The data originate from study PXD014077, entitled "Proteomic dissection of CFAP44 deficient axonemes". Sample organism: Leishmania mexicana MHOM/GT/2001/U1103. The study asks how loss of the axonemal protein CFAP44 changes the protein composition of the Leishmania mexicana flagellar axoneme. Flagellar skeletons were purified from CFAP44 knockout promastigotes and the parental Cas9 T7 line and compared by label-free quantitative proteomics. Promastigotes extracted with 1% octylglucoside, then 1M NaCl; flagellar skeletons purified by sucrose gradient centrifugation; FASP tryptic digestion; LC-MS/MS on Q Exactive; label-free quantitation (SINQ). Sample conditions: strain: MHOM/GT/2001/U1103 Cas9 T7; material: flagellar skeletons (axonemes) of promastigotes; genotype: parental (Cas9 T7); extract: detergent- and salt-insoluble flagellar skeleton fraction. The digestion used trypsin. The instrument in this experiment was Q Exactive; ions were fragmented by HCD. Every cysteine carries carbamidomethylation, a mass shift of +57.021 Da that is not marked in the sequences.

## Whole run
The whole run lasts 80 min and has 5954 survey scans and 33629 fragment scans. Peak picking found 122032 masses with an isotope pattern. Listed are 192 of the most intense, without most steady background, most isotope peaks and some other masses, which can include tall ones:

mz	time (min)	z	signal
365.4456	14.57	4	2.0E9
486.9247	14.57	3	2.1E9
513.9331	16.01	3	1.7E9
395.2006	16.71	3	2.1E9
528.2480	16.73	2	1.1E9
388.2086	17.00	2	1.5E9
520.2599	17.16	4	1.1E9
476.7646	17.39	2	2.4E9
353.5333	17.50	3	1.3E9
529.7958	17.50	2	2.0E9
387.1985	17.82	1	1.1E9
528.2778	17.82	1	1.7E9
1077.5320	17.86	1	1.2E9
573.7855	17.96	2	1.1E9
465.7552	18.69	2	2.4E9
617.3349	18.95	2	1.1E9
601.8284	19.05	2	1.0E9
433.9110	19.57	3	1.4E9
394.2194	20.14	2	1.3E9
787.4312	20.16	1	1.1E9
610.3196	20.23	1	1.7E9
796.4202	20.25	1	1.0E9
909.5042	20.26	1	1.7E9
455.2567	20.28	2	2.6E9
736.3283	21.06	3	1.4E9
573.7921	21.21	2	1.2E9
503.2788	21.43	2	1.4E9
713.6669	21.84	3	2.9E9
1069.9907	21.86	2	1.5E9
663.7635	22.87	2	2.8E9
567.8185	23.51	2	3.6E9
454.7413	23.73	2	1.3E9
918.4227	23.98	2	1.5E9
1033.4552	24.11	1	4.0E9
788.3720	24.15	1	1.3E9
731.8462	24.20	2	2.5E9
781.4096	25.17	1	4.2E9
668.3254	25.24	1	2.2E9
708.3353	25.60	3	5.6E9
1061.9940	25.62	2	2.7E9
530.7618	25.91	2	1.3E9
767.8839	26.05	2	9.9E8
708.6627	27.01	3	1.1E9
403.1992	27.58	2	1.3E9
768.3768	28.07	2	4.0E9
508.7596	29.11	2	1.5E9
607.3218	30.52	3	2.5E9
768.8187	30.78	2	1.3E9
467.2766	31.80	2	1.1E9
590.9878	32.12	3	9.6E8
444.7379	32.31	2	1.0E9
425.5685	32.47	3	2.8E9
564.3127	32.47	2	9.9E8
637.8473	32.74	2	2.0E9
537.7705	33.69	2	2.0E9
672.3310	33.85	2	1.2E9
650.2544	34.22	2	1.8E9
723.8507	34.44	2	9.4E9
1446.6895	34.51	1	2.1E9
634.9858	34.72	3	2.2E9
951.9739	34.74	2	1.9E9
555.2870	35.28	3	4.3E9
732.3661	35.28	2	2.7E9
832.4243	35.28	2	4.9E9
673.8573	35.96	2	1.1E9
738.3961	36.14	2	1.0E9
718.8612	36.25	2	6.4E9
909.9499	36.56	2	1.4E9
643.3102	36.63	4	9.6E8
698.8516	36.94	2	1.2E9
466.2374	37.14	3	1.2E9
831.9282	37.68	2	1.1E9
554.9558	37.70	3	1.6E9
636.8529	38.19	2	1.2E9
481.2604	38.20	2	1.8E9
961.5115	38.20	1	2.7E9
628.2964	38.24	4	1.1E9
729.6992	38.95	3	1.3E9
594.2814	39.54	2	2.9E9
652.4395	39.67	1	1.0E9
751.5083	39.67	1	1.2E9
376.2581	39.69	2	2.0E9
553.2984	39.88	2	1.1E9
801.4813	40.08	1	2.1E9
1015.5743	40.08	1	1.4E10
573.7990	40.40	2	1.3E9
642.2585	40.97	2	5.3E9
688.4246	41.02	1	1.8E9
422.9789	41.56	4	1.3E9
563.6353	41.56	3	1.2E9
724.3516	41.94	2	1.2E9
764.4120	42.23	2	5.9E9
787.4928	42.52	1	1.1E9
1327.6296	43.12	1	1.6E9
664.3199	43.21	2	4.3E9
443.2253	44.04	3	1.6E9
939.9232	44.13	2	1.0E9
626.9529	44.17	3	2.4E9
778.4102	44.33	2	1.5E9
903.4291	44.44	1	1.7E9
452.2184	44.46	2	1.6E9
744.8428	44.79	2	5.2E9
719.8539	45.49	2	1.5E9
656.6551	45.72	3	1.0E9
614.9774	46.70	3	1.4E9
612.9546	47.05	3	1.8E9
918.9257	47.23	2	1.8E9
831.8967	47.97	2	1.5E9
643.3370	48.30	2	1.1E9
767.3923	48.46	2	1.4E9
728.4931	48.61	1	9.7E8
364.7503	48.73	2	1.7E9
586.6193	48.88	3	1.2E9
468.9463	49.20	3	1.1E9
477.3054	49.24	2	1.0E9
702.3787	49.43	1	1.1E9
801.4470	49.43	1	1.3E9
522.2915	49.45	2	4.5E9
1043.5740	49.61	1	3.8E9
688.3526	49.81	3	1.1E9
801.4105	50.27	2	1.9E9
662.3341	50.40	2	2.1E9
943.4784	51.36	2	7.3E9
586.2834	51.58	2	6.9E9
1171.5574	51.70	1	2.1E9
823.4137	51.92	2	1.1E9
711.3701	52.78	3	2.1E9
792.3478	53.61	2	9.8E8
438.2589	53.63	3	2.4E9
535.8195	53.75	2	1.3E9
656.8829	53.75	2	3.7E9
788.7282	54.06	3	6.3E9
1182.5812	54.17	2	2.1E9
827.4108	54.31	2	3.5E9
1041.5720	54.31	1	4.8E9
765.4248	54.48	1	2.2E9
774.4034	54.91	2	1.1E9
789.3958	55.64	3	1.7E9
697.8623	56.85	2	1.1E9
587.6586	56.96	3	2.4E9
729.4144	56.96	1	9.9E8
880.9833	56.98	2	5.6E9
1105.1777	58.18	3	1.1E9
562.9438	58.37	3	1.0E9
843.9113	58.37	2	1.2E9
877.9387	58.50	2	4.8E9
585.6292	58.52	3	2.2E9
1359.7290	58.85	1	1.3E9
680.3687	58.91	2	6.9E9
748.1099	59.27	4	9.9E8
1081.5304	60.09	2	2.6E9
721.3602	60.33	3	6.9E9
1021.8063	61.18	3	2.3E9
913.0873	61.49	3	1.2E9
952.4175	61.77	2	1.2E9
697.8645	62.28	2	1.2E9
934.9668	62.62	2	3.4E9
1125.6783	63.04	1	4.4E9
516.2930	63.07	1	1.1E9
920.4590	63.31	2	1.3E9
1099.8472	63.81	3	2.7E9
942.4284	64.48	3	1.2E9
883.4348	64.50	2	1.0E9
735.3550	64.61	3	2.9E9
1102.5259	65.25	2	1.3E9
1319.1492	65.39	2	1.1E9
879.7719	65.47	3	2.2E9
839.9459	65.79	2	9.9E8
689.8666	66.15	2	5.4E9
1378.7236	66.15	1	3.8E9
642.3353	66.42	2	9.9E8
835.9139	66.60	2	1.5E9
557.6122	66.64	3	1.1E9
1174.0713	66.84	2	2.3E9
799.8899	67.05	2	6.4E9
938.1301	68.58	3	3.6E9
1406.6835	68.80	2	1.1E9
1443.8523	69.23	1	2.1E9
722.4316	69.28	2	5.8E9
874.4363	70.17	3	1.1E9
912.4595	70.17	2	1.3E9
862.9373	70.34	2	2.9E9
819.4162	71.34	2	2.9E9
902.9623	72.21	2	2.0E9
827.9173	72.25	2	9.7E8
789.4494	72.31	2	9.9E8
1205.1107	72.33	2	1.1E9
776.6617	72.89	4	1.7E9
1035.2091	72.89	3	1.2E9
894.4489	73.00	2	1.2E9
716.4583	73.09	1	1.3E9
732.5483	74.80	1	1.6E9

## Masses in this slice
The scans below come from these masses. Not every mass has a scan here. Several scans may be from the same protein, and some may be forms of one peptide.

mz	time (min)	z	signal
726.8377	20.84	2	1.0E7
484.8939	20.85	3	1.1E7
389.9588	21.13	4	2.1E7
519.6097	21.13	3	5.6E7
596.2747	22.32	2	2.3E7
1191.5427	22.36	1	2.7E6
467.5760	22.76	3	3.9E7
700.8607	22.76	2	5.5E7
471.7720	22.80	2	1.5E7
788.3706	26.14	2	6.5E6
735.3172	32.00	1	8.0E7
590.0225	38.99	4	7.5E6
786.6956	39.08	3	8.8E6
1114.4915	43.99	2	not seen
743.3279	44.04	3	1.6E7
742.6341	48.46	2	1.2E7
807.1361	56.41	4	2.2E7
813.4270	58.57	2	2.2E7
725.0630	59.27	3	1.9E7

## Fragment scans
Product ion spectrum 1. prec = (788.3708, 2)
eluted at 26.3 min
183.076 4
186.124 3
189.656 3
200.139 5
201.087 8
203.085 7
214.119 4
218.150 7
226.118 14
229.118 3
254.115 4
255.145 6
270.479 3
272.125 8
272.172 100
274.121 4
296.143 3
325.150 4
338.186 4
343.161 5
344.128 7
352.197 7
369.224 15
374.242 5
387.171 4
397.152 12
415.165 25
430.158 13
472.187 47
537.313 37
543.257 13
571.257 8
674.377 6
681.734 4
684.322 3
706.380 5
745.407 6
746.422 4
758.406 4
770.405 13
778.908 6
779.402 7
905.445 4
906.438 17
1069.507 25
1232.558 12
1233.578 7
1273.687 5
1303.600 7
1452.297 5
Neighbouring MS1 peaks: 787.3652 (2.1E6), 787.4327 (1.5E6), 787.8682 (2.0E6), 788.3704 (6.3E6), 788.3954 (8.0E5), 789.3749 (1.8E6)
Best hit: EAAAYYCAHPAPPR at M+2
Reliability: very strong
From: Uncharacterized protein (LMXM_24_1990, E9AX45)
Matched peaks: y2 +PR at 272.172, y3 +P at 369.224, y5 +PA at 537.313, y6 +H at 674.377, y7 +A at 745.407, y8 +C at 905.445, b2 +EA at 201.087, b3 +A at 272.125, b4 +A at 343.161, y2-NH3 at 255.145, y3-NH3 at 352.197, b2-H2O at 183.076, b3-H2O at 254.115, b4-H2O at 325.150, int AAA at 214.119

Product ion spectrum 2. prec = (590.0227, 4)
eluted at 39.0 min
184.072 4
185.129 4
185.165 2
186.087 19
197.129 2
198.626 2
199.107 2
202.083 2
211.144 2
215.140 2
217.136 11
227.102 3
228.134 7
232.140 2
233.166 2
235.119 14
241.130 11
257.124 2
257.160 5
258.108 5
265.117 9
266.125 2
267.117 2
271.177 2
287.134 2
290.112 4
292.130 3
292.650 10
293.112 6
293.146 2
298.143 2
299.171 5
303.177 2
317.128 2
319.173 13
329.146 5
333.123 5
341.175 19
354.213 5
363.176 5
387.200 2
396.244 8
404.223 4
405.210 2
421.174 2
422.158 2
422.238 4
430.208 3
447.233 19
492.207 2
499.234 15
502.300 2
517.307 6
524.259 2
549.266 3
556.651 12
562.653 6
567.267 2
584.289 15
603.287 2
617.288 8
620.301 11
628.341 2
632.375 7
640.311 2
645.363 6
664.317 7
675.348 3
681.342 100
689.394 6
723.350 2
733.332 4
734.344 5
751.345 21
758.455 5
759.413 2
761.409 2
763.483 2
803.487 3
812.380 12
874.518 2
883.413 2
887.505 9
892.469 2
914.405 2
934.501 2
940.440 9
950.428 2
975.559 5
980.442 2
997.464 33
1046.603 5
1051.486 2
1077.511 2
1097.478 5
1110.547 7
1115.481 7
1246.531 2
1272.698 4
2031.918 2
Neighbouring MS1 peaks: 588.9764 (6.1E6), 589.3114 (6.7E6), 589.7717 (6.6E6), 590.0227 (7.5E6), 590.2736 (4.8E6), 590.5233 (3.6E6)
Best hit: KYQEAMYGSGMIGGAMPHQSGR at M+1
Reliability: very strong
From: Uncharacterized protein (LMXM_24_1990, E9AX45)
Matched peaks: y2 +GR at 232.140, y3 +S at 319.173, y4 +Q at 447.233, y5 +H at 584.289, y5^2+ at 292.650, y6 +P at 681.342, y6^2+ at 341.175, y7 +M at 812.380, y8 +A at 883.413, y9 +G at 940.440, y10 +G at 997.464, y10^2+ at 499.234, y11 +I at 1110.547, b4 at 549.266, b5 +A at 620.301, b6 +M at 751.345, b7 +Y at 914.405, b10 +GSG at 1115.481, b11 +M at 1246.531, y4-NH3 at 430.208, y5-NH3 at 567.267, y6-NH3 at 664.317, y10-NH3 at 980.442, b6-H2O at 733.332, b10-H2O at 1097.478, a6 at 723.350, int GSG-H2O at 184.072, int GGA at 186.087, int GSG at 202.083, int IGG at 228.134, int PH at 235.119, int QE at 258.108, int HQ at 266.125, int YQ at 292.130, int IGGA at 299.171, int GGAM at 317.128, int QEA at 329.146, int GSGM at 333.123, int PHQ at 363.176, int YQE at 421.174, int YQEA at 492.207

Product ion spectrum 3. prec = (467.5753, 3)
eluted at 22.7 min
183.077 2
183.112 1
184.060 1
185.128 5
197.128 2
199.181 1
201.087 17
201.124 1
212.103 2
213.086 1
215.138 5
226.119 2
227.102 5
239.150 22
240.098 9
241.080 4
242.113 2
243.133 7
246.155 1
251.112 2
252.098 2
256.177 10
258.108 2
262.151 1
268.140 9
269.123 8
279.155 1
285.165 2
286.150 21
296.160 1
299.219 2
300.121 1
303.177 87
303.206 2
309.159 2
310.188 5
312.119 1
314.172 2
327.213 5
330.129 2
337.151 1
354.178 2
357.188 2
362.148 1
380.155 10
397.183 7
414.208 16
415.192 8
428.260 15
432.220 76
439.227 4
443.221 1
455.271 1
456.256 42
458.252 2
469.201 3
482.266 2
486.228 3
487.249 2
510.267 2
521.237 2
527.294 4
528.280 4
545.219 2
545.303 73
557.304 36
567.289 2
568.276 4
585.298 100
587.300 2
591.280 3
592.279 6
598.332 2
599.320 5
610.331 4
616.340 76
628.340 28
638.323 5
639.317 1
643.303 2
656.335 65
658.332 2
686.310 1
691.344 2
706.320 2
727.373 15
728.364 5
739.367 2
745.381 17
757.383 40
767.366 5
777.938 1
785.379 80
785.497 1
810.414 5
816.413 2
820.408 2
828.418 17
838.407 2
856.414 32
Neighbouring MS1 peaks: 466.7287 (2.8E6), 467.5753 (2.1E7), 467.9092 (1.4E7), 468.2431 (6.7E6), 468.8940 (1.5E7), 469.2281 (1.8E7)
Best hit: VRAEEAEALEQR
Reliability: very strong
From: Uncharacterized protein (LMXM_24_1990, E9AX45)
Matched peaks: y2 +QR at 303.177, y3 +E at 432.220, y4 +L at 545.303, y5 +A at 616.340, y6 +E at 745.381, y7 +A at 816.413, b2 +VR at 256.177, b3 +A at 327.213, b4 +E at 456.256, b5 +E at 585.298, b6 +A at 656.335, b7 +E at 785.379, b8 +A at 856.414, y2-H2O at 285.165, y2-NH3 at 286.150, y3-H2O at 414.208, y3-NH3 at 415.192, y4-H2O at 527.294, y4-NH3 at 528.280, y5-H2O at 598.332, y5-NH3 at 599.320, y6-H2O at 727.373, b2-NH3 at 239.150, b3-NH3 at 310.188, b4-NH3 at 439.227, b5-H2O at 567.289, b5-NH3 at 568.276, b6-H2O at 638.323, b7-H2O at 767.366, b8-H2O at 838.407, a3 at 299.219, a4 at 428.260, a5 at 557.304, a6 at 628.340, a7 at 757.383, a8 at 828.418, int AE-H2O at 183.077, int AL at 185.128, int AE at 201.087, int LE-CO at 215.138, int EQ-H2O at 240.098, int LE at 243.133, int EQ at 258.108, int EAL-H2O at 296.160, int AEE-H2O at 312.119, int EAL at 314.172, int AEE at 330.129, int RAE at 357.188, int RAEE at 486.228

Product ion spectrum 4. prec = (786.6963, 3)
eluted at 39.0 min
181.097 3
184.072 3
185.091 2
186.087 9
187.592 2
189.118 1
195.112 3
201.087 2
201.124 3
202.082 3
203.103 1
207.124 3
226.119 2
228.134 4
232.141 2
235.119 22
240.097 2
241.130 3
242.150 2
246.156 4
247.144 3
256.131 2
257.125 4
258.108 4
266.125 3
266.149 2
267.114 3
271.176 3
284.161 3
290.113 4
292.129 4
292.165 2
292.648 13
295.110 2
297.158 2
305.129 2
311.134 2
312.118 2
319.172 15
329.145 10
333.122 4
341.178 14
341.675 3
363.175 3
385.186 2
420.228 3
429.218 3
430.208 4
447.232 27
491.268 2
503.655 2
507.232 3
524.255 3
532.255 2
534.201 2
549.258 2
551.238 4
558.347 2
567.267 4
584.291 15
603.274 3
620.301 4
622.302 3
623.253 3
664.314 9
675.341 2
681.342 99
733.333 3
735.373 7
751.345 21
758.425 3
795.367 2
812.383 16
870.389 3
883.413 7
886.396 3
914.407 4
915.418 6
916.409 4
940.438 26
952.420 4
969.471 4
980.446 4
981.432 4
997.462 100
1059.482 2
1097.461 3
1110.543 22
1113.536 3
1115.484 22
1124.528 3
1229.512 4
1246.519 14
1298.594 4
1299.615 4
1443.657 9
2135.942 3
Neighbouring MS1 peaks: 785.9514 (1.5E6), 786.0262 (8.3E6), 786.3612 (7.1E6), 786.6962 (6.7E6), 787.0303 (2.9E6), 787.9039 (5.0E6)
Best hit: KYQEAMYGSGMIGGAMPHQSGR at M+2
Reliability: very strong
From: Uncharacterized protein (LMXM_24_1990, E9AX45)
Matched peaks: y2 +GR at 232.141, y3 +S at 319.172, y4 +Q at 447.232, y5 +H at 584.291, y5^2+ at 292.648, y6 +P at 681.342, y6^2+ at 341.178, y7 +M at 812.383, y8 +A at 883.413, y9 +G at 940.438, y10 +G at 997.462, y11 +I at 1110.543, y13 +GM at 1298.594, b2 +KY at 292.165, b3 +Q at 420.228, b5 +EA at 620.301, b6 +M at 751.345, b7 +Y at 914.407, b10 +GSG at 1115.484, b11 +M at 1246.519, y4-H2O at 429.218, y4-NH3 at 430.208, y5-NH3 at 567.267, y6-NH3 at 664.314, y7-NH3 at 795.367, y10-NH3 at 980.446, b5-NH3 at 603.274, b6-H2O at 733.333, b10-H2O at 1097.461, b11-NH3 at 1229.512, int GSG-H2O at 184.072, int GGA at 186.087, int EA at 201.087, int GSG at 202.082, int PH-CO at 207.124, int IGG at 228.134, int PH at 235.119, int QE-H2O at 240.097, int QE at 258.108, int HQ at 266.125, int MY-CO at 267.114, int YQ at 292.129, int MY at 295.110, int QEA-H2O at 311.134, int QEA at 329.145, int GSGM at 333.122, int PHQ at 363.175, int PHQSG at 507.232, b7 13C at 915.418

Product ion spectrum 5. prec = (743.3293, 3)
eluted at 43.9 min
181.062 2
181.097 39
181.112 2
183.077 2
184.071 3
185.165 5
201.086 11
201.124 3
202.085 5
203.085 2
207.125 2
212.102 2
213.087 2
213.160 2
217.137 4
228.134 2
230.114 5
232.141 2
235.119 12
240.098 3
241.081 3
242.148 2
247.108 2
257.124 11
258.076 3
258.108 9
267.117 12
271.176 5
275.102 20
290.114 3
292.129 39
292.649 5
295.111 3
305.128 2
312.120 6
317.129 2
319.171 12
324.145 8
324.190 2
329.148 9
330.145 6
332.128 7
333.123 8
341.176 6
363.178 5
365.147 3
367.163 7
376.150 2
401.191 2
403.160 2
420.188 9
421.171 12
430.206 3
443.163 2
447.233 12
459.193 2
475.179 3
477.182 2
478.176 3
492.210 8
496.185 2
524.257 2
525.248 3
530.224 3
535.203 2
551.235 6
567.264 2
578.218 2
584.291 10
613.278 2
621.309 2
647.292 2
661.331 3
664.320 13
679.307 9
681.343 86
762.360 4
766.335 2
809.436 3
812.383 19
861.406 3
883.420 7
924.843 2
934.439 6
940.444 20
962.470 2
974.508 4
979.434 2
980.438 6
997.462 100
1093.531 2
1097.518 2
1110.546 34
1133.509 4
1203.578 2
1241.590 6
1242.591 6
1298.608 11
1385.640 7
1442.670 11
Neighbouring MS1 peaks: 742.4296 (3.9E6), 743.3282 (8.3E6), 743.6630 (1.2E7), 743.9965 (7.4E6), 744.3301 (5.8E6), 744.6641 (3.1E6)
Best hit: YQEAMYGSGMIGGAMPHQSGR
Reliability: very strong
From: Uncharacterized protein (LMXM_24_1990, E9AX45)
Matched peaks: y2 +GR at 232.141, y3 +S at 319.171, y4 +Q at 447.233, y5 +H at 584.291, y5^2+ at 292.649, y6 +P at 681.343, y6^2+ at 341.176, y7 +M at 812.383, y8 +A at 883.420, y9 +G at 940.444, y10 +G at 997.462, y11 +I at 1110.546, y12 +M at 1241.590, y13 +G at 1298.608, y14 +S at 1385.640, y15 +G at 1442.670, b2 +YQ at 292.129, b3 +E at 421.171, b4 +A at 492.210, y4-NH3 at 430.206, y5-NH3 at 567.264, y6-NH3 at 664.320, y10-NH3 at 980.438, y11-NH3 at 1093.531, b2-NH3 at 275.102, b3-H2O at 403.160, b4-NH3 at 475.179, int EA-H2O at 183.077, int EA at 201.086, int AM at 203.085, int PH-CO at 207.125, int IGG at 228.134, int QE-CO at 230.114, int PH at 235.119, int QE-H2O at 240.098, int QE at 258.108, int MY-CO at 267.117, int MY at 295.111, int GGAM at 317.129, int QEA at 329.148, int EAM at 332.128, int GSGM at 333.123, int PHQ at 363.178, int YGSG at 365.147, y12 13C at 1242.591

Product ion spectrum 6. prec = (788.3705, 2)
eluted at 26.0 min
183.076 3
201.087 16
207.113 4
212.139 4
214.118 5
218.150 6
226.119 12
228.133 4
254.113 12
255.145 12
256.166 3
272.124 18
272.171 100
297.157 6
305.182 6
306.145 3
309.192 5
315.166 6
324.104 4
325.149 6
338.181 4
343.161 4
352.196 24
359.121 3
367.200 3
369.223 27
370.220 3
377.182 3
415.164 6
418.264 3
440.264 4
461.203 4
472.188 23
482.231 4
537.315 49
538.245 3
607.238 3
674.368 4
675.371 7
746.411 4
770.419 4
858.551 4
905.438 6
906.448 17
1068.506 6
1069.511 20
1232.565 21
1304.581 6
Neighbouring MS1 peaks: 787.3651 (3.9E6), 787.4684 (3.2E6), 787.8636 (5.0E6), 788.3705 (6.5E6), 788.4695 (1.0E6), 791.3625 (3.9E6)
Best hit: EAAAYYCAHPAPPR at M+2
Reliability: very strong
From: Uncharacterized protein (LMXM_24_1990, E9AX45)
Matched peaks: y2 +PR at 272.171, y3 +P at 369.223, y4 +A at 440.264, y5 +P at 537.315, y6 +H at 674.368, y8 +CA at 905.438, y9 +Y at 1068.506, b2 +EA at 201.087, b3 +A at 272.124, b4 +A at 343.161, y2-NH3 at 255.145, y3-NH3 at 352.196, b2-H2O at 183.076, b3-H2O at 254.113, b4-H2O at 325.149, a4 at 315.166, int AAA at 214.118, int AAY at 306.145, int YC at 324.104, int AAAY at 377.182, y6 13C at 675.371, y8 13C at 906.448, y9 13C at 1069.511

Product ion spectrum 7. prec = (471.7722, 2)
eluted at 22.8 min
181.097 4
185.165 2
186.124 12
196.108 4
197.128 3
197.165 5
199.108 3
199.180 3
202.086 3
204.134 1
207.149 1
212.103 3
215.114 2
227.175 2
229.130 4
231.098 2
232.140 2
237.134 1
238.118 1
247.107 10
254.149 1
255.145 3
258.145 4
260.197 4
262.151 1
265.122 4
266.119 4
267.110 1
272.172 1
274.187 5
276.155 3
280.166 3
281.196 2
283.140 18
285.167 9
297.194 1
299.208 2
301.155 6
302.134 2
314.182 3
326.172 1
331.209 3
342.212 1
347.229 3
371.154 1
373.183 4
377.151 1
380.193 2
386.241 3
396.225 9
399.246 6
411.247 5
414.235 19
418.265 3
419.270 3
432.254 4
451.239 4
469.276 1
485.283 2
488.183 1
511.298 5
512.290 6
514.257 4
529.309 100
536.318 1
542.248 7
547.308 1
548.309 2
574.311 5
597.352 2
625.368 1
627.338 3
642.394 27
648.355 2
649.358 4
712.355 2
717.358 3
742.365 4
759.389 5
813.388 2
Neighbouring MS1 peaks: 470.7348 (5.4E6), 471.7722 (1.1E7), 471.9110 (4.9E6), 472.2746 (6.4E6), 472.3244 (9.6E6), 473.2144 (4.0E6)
Best hit: DGKLPTVGR
Reliability: very strong
From: Uncharacterized protein (LMXM_24_1990, E9AX45)
Matched peaks: y2 +GR at 232.140, y3 +V at 331.209, y4 +T at 432.254, y5 +P at 529.309, y6 +L at 642.394, b4 at 414.235, y2-NH3 at 215.114, y3-NH3 at 314.182, y6-NH3 at 625.368, b3-H2O at 283.140, b4-H2O at 396.225, b4-NH3^2+ at 199.108, a4 at 386.241, int GK at 186.124, int TVG at 258.145, int GKL at 299.208

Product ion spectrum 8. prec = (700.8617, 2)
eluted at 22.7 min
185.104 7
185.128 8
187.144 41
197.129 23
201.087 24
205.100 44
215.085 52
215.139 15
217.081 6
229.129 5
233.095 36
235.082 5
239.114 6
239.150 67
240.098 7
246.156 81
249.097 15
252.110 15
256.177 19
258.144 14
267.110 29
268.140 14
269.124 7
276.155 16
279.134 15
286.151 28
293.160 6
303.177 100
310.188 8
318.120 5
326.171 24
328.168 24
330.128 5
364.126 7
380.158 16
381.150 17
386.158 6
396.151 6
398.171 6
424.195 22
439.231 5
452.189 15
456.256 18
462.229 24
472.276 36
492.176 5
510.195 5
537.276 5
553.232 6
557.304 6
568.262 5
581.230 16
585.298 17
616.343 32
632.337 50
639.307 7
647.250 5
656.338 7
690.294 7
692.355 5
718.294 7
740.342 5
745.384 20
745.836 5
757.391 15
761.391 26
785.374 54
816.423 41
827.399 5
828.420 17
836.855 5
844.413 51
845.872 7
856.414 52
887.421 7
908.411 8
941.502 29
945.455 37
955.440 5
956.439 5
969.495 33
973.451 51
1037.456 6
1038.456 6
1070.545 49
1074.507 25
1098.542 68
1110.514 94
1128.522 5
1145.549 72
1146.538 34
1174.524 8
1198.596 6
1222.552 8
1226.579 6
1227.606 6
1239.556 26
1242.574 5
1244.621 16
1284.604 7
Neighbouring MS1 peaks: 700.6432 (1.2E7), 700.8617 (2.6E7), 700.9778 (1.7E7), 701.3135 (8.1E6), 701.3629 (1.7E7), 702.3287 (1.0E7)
Same neutral mass as scan 3, at another charge and at about the same time. The peaks in common include that scan's b5, b6, b7, b8, y2, y5, y6 and y7.
Best hit: VRAEEAEALEQR
Reliability: very strong
From: Uncharacterized protein (LMXM_24_1990, E9AX45)
Matched peaks: y2 +QR at 303.177, y5 +ALE at 616.343, y6 +E at 745.384, y7 +A at 816.423, y8 +E at 945.455, y9 +E at 1074.507, y10 +A at 1145.549, b2 +VR at 256.177, b4 +AE at 456.256, b5 +E at 585.298, b6 +A at 656.338, b7 +E at 785.374, b8 +A at 856.414, b9 +L at 969.495, b10 +E at 1098.542, b11 +Q at 1226.579, y2-NH3 at 286.151, y10-NH3 at 1128.522, y11-NH3 at 1284.604, b2-NH3 at 239.150, b3-NH3 at 310.188, b4-NH3 at 439.231, b5-NH3 at 568.262, b6-NH3 at 639.307, a5 at 557.304, a8 at 828.420, a9 at 941.502, a10 at 1070.545, p-NH3^2+ at 692.355, int AEE at 330.128
Likely also present: MTIAENHEHEM(+15.99)EGLSEAR, 3+, precursor 700.64. Ions: b2 at 233.095, y2 at 246.156, y4 at 462.229, y6 at 632.337, y8 at 908.411, y9 at 1037.456

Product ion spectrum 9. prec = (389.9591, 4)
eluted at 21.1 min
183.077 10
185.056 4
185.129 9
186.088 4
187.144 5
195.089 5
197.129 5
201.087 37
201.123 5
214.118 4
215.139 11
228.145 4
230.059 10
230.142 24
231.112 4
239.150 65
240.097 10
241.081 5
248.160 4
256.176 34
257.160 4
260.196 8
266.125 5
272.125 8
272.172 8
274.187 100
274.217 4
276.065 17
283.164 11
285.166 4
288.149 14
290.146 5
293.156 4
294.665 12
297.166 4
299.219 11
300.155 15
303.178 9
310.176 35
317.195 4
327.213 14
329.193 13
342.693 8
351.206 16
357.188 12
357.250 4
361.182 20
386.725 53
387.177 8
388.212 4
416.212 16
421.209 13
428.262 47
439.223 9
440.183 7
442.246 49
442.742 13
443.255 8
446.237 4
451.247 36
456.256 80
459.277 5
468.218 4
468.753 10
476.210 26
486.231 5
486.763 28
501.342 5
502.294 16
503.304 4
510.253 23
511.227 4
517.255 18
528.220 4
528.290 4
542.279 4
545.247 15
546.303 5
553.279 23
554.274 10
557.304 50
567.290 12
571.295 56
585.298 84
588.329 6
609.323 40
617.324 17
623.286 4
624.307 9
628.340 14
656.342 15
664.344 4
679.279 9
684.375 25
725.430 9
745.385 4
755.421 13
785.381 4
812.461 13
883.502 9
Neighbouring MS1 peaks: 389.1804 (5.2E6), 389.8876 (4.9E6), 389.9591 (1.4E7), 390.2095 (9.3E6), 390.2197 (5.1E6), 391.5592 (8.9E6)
Compared with scan 8, the neutral mass is about 156.10 Da heavier. The peaks in common include that scan's b2, b4, b5, b6 and b7. Shifted by that mass: scan 8's y2 to 459.277 (y3 here).
Best hit: VRAEEAEALEQRR
Reliability: very strong
From: Uncharacterized protein (LMXM_24_1990, E9AX45)
Matched peaks: y3 +QRR at 459.277, y3^2+ at 230.142, y4 +E at 588.329, y4^2+ at 294.665, y5^2+ +L at 351.206, y6^2+ +A at 386.725, y7^2+ +E at 451.247, y8^2+ +A at 486.763, b2 +VR at 256.176, b3 +A at 327.213, b4 +E at 456.256, b5 +E at 585.298, b5^2+ at 293.156, b6 +A at 656.342, b7 +E at 785.381, y3-NH3 at 442.246, y4-NH3 at 571.295, y5-NH3 at 684.375, y5-NH3^2+ at 342.693, y6-NH3 at 755.421, y9-H2O^2+ at 542.279, b2-NH3 at 239.150, b4-NH3 at 439.223, b5-H2O at 567.290, a3 at 299.219, a4 at 428.262, a5 at 557.304, a6 at 628.340, int AE-H2O at 183.077, int AL at 185.129, int AE at 201.087, int RA at 228.145, int AEA at 272.125, int QR at 285.166, int RAE at 357.188, int RAEE at 486.231

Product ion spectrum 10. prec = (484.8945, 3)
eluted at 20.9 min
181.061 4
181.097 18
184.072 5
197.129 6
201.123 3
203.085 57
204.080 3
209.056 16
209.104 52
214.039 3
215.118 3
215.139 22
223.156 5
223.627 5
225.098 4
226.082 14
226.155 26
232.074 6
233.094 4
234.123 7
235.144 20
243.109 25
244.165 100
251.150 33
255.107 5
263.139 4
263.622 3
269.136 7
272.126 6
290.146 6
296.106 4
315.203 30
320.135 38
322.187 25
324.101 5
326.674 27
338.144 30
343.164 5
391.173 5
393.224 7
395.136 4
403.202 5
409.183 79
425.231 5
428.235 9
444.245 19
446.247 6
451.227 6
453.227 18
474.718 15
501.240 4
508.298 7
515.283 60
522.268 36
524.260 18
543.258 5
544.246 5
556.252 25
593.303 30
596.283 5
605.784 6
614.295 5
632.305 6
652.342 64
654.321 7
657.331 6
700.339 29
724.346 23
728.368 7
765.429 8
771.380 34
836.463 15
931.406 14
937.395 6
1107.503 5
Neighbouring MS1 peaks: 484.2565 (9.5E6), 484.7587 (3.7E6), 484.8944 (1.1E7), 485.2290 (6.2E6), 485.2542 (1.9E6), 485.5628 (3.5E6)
Best hit: NGAVYCAGVDRDR
Reliability: strong
From: Uncharacterized protein (LMXM_24_1990, E9AX45)
Matched peaks: y2 +DR at 290.146, y3 +R at 446.247, y3^2+ at 223.627, y8^2+ at 474.718, y9^2+ +Y at 556.252, y10^2+ +V at 605.784, b3 +NGA at 243.109, y3-H2O at 428.235, y4-H2O at 543.258, y4-NH3 at 544.246, y6-NH3 at 700.339, y7-NH3 at 771.380, y8-NH3 at 931.406, y11-H2O^2+ at 632.305, b3-H2O at 225.098, b3-NH3 at 226.082

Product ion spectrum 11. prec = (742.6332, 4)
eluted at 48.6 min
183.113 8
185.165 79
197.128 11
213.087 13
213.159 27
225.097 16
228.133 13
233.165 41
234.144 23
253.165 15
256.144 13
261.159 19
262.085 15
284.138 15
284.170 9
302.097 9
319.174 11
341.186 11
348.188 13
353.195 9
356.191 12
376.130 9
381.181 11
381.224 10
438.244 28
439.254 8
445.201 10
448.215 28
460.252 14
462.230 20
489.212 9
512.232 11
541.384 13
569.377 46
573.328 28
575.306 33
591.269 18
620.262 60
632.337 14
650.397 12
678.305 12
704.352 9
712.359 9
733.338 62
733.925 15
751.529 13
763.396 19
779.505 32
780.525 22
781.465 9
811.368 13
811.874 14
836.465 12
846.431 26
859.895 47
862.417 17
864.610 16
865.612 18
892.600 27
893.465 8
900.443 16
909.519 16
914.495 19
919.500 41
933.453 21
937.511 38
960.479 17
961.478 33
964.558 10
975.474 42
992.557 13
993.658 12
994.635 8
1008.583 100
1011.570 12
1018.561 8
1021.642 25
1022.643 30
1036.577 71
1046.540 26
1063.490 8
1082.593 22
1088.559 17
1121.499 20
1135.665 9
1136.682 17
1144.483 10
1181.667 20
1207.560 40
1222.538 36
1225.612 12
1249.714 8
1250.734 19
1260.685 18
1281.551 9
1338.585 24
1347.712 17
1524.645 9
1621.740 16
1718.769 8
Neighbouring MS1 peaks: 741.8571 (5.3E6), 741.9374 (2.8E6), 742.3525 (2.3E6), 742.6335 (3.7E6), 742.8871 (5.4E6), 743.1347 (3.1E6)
Best hit: IVPSRPVLEGTVPPWMGSYSTHHGPHK at M+1
Reliability: very strong
From: Uncharacterized protein (LMXM_24_1990, E9AX45)
Matched peaks: y2 +HK at 284.170, y3 +P at 381.224, y4 +G at 438.244, y5 +H at 575.306, y6 +H at 712.359, y8 +ST at 900.443, y9 +Y at 1063.490, y11 +GS at 1207.560, y12 +M at 1338.585, y14 +PW at 1621.740, y14^2+ at 811.368, y15 +P at 1718.769, y15^2+ at 859.895, b2 +IV at 213.159, b6 at 650.397, a2 at 185.165, y14^2+ 13C at 811.874

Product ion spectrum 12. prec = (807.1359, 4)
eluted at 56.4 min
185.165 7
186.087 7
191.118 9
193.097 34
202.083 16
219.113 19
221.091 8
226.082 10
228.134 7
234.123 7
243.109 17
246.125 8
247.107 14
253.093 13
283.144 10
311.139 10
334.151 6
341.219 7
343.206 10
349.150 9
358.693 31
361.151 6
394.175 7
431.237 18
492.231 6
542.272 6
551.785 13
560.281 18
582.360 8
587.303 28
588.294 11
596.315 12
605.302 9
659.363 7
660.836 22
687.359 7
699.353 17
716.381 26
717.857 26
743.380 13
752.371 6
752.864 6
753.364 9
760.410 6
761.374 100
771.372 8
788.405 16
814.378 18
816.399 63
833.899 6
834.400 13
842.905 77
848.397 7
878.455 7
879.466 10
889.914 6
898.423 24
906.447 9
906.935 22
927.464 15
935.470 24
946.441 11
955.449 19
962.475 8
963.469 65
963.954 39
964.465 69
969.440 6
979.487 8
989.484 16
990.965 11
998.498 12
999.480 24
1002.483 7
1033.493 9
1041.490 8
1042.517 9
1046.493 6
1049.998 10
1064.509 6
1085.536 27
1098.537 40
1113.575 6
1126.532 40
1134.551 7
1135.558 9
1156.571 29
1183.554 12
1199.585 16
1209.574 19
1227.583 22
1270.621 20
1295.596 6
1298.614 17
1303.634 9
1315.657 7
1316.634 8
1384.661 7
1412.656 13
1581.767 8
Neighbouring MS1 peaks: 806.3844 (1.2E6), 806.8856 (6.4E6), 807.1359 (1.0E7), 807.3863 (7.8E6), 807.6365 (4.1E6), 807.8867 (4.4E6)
Best hit: GYGGPRVEFYTANQYSNFASAIDRENAAR at M+1
Reliability: very strong
From: Uncharacterized protein (LMXM_24_1990, E9AX45)
Matched peaks: y4 at 431.237, y5 +E at 560.281, y6 +R at 716.381, y6^2+ at 358.693, y10^2+ at 551.785, y11^2+ +A at 587.303, y12^2+ +F at 660.836, y13^2+ +N at 717.857, y14^2+ +S at 761.374, y15^2+ +Y at 842.905, y16^2+ +Q at 906.935, y17^2+ +N at 963.954, y18^2+ +A at 999.480, y19^2+ +T at 1049.998, b2 +GY at 221.091, b6 at 588.294, b7 +V at 687.359, b8 +E at 816.399, b9 +F at 963.469, b10 +Y at 1126.532, b11 +T at 1227.583, b12 +A at 1298.614, b13 +N at 1412.656, y5-H2O at 542.272, y6-NH3 at 699.353, y7-NH3 at 814.378, y8-NH3 at 927.464, y9-NH3 at 998.498, y10-NH3 at 1085.536, y11-NH3 at 1156.571, y12-NH3 at 1303.634, y14-H2O^2+ at 752.371, y14-NH3^2+ at 752.864, y15-H2O^2+ at 833.899, y15-NH3^2+ at 834.400, y16-NH3^2+ at 898.423, y17-NH3^2+ at 955.449, y18-NH3^2+ at 990.965, y19-NH3^2+ at 1041.490, b9-NH3 at 946.441, b11-H2O at 1209.574, a2 at 193.097, a7 at 659.363, a8 at 788.405, a9 at 935.470, a10 at 1098.537, a11 at 1199.585, a12 at 1270.621, a13 at 1384.661, int AN at 186.087, int FA-CO at 191.118, int SN at 202.083, int FA at 219.113, int NQ at 243.109, int FY-CO at 283.144, int FY at 311.139, int SNF at 349.150, y14-NH3^2+ 13C at 753.364, b9 13C at 964.465

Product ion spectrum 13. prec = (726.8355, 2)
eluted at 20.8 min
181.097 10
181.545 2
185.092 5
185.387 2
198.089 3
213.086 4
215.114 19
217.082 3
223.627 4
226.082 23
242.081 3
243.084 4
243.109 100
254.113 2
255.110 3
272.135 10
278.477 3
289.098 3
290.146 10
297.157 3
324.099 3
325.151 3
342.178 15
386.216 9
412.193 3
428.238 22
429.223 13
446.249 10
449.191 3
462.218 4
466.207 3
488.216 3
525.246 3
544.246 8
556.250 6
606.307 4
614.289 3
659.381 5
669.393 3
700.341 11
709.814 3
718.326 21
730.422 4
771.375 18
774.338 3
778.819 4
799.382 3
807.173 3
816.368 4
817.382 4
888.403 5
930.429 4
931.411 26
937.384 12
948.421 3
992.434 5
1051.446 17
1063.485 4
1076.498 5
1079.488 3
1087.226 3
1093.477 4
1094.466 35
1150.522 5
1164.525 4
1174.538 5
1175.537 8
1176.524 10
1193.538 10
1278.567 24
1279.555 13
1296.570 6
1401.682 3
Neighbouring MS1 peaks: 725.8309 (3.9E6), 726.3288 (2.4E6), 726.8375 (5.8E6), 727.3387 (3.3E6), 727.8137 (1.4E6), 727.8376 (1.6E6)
Same neutral mass as scan 10, at another charge and at about the same time. Recurring here: that scan's b3, y2, y3 and y9^2+.
Best hit: NGAVYCAGVDRDR
Reliability: strong
From: Uncharacterized protein (LMXM_24_1990, E9AX45)
Matched peaks: y2 +DR at 290.146, y3 +R at 446.249, y8 at 948.421, y9^2+ +Y at 556.250, b3 +NGA at 243.109, b4 +V at 342.178, b12 at 1278.567, y2-H2O at 272.135, y3-H2O at 428.238, y3-NH3 at 429.223, y4-NH3 at 544.246, y6-NH3 at 700.341, y7-NH3 at 771.375, y8-H2O at 930.429, y8-NH3 at 931.411, y8-NH3^2+ at 466.207, y9-H2O at 1093.477, y9-NH3 at 1094.466, y10-NH3 at 1193.538, b3-NH3 at 226.082, b4-NH3 at 325.151, b5-NH3 at 488.216, a3 at 215.114, p-NH3^2+ at 718.326, int CAG at 289.098, int YC at 324.099

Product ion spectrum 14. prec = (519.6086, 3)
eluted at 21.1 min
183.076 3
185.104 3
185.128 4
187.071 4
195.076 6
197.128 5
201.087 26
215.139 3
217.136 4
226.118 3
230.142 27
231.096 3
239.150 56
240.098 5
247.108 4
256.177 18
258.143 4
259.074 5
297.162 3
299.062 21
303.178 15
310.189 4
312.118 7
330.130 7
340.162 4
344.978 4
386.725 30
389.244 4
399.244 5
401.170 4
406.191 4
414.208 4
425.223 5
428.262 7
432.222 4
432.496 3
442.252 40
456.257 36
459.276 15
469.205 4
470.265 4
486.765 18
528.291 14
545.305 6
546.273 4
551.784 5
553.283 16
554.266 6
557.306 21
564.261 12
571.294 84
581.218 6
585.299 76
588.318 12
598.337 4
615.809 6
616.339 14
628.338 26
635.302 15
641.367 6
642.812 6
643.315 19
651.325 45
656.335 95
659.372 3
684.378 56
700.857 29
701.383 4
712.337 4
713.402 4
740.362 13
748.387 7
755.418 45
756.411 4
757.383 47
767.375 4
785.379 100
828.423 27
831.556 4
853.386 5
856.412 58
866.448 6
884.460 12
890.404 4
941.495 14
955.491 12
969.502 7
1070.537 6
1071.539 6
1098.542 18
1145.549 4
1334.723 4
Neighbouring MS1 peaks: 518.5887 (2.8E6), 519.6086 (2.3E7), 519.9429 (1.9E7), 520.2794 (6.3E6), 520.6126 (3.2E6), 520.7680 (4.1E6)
The same neutral mass as scan 9, at another charge and at about the same time. Shared peaks include scan 9's b5, b6, b7, y3, y3^2+, y4, y6^2+ and y8^2+.
Best hit: VRAEEAEALEQRR
Reliability: very strong
From: Uncharacterized protein (LMXM_24_1990, E9AX45)
Matched peaks: y3 +QRR at 459.276, y3^2+ at 230.142, y4 +E at 588.318, y6^2+ +AL at 386.725, y8^2+ +AE at 486.765, y10^2+ +EE at 615.809, y11^2+ +A at 651.325, b2 +VR at 256.177, b4 +AE at 456.257, b5 +E at 585.299, b6 +A at 656.335, b7 +E at 785.379, b8 +A at 856.412, b9 +L at 969.502, b10 +E at 1098.542, y3-NH3 at 442.252, y4-NH3 at 571.294, y5-NH3 at 684.378, y6-NH3 at 755.418, y7-NH3 at 884.460, y8-NH3 at 955.491, y11-NH3^2+ at 642.812, b2-NH3 at 239.150, b3-NH3 at 310.189, b7-H2O at 767.375, a4 at 428.262, a5 at 557.306, a6 at 628.338, a7 at 757.383, a8 at 828.423, int AE-H2O at 183.076, int AL at 185.128, int AE at 201.087, int AEE-H2O at 312.118, int AEE at 330.130, int EQR at 414.208

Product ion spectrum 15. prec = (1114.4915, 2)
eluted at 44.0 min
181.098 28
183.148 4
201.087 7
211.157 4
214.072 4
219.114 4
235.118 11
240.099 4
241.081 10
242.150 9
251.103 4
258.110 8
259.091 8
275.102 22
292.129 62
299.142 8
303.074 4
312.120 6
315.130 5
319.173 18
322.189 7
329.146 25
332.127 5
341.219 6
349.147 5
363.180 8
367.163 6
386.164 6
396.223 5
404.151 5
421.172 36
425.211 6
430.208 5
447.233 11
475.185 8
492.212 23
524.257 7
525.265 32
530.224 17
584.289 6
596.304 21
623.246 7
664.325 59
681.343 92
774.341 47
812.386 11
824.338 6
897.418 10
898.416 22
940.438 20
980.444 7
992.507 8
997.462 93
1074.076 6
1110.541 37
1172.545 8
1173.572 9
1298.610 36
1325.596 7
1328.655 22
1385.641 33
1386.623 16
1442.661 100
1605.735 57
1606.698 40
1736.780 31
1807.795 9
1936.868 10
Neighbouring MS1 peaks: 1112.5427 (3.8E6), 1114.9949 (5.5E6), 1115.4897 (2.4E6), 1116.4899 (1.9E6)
Same neutral mass as scan 5, at another charge and at about the same time. Recurring here: that scan's y6, y7, y9, y10, y11, y13, y14 and y15.
Best hit: YQEAMYGSGMIGGAMPHQSGR
Reliability: very strong
From: Uncharacterized protein (LMXM_24_1990, E9AX45)
Matched peaks: y3 +SGR at 319.173, y4 +Q at 447.233, y5 +H at 584.289, y6 +P at 681.343, y7 +M at 812.386, y9 +GA at 940.438, y10 +G at 997.462, y11 +I at 1110.541, y13 +GM at 1298.610, y14 +S at 1385.641, y15 +G at 1442.661, y16 +Y at 1605.735, y17 +M at 1736.780, y18 +A at 1807.795, y19 +E at 1936.868, b2 +YQ at 292.129, b3 +E at 421.172, b4 +A at 492.212, b5 +M at 623.246, y4-NH3 at 430.208, y6-NH3 at 664.325, y10-NH3 at 980.444, b2-NH3 at 275.102, b3-NH3 at 404.151, b4-NH3 at 475.185, int EA at 201.087, int PH at 235.118, int QE-H2O at 240.099, int QE at 258.110, int QEA at 329.146, int EAM at 332.127, int PHQ at 363.180

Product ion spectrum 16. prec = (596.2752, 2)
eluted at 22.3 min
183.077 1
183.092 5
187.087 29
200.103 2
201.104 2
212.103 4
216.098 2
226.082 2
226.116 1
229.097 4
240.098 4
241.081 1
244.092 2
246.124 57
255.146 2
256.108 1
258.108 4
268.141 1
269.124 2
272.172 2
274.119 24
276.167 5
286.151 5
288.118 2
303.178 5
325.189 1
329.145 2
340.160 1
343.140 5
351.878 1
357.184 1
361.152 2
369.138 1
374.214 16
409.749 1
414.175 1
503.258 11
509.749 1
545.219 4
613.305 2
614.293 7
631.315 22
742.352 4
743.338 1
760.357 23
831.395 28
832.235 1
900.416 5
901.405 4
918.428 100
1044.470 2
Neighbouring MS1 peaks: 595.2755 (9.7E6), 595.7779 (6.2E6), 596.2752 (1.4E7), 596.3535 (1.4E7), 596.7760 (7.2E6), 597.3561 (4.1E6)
Best hit: SWSAEQEAQR
Reliability: very strong
From: Uncharacterized protein (LMXM_24_1990, E9AX45)
Matched peaks: y2 +QR at 303.178, y3 +A at 374.214, y4 +E at 503.258, y5 +Q at 631.315, y6 +E at 760.357, y7 +A at 831.395, y8 +S at 918.428, b2 +SW at 274.119, b3 +S at 361.152, y2-NH3 at 286.151, y3-NH3 at 357.184, y5-H2O at 613.305, y5-NH3 at 614.293, y6-H2O at 742.352, y6-NH3 at 743.338, y8-H2O at 900.416, y8-NH3 at 901.405, b2-H2O at 256.108, b3-H2O at 343.140, b4-H2O at 414.175, a2 at 246.124, int AQ at 200.103, int EQ-H2O at 240.098, int EQ at 258.108, int SAE at 288.118, int AEQ at 329.145

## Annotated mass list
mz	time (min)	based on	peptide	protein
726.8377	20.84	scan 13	NGAVYCAGVDRDR	Uncharacterized protein (E9AX45)
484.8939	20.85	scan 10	NGAVYCAGVDRDR	Uncharacterized protein (E9AX45)
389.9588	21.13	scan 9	VRAEEAEALEQRR	Uncharacterized protein (E9AX45)
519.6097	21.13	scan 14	VRAEEAEALEQRR	Uncharacterized protein (E9AX45)
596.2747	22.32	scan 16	SWSAEQEAQR	Uncharacterized protein (E9AX45)
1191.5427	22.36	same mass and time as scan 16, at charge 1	SWSAEQEAQR	Uncharacterized protein (E9AX45)
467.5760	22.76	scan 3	VRAEEAEALEQR	Uncharacterized protein (E9AX45)
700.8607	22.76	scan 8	VRAEEAEALEQR	Uncharacterized protein (E9AX45)
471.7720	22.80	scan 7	DGKLPTVGR	Uncharacterized protein (E9AX45)
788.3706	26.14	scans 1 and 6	EAAAYYCAHPAPPR at M+2	Uncharacterized protein (E9AX45)
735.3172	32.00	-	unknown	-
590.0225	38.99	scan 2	KYQEAMYGSGMIGGAMPHQSGR at M+1	Uncharacterized protein (E9AX45)
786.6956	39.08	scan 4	KYQEAMYGSGMIGGAMPHQSGR at M+2	Uncharacterized protein (E9AX45)
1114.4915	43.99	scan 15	YQEAMYGSGMIGGAMPHQSGR	Uncharacterized protein (E9AX45)
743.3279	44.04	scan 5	YQEAMYGSGMIGGAMPHQSGR	Uncharacterized protein (E9AX45)
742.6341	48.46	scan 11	IVPSRPVLEGTVPPWMGSYSTHHGPHK at M+1	Uncharacterized protein (E9AX45)
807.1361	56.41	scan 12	GYGGPRVEFYTANQYSNFASAIDRENAAR at M+1	Uncharacterized protein (E9AX45)
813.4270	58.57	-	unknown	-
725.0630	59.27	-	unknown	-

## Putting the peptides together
- Scans 1, 2, 3, 4, 5, 6, 7, 8, 9, 10, 11, 12, 13, 14, 15 and 16: 10 peptides of Uncharacterized protein (LMXM_24_1990, E9AX45). These scans cover residues 2-30, 39-48, 68-80, 122-192 and 200-213 of its 352 residues.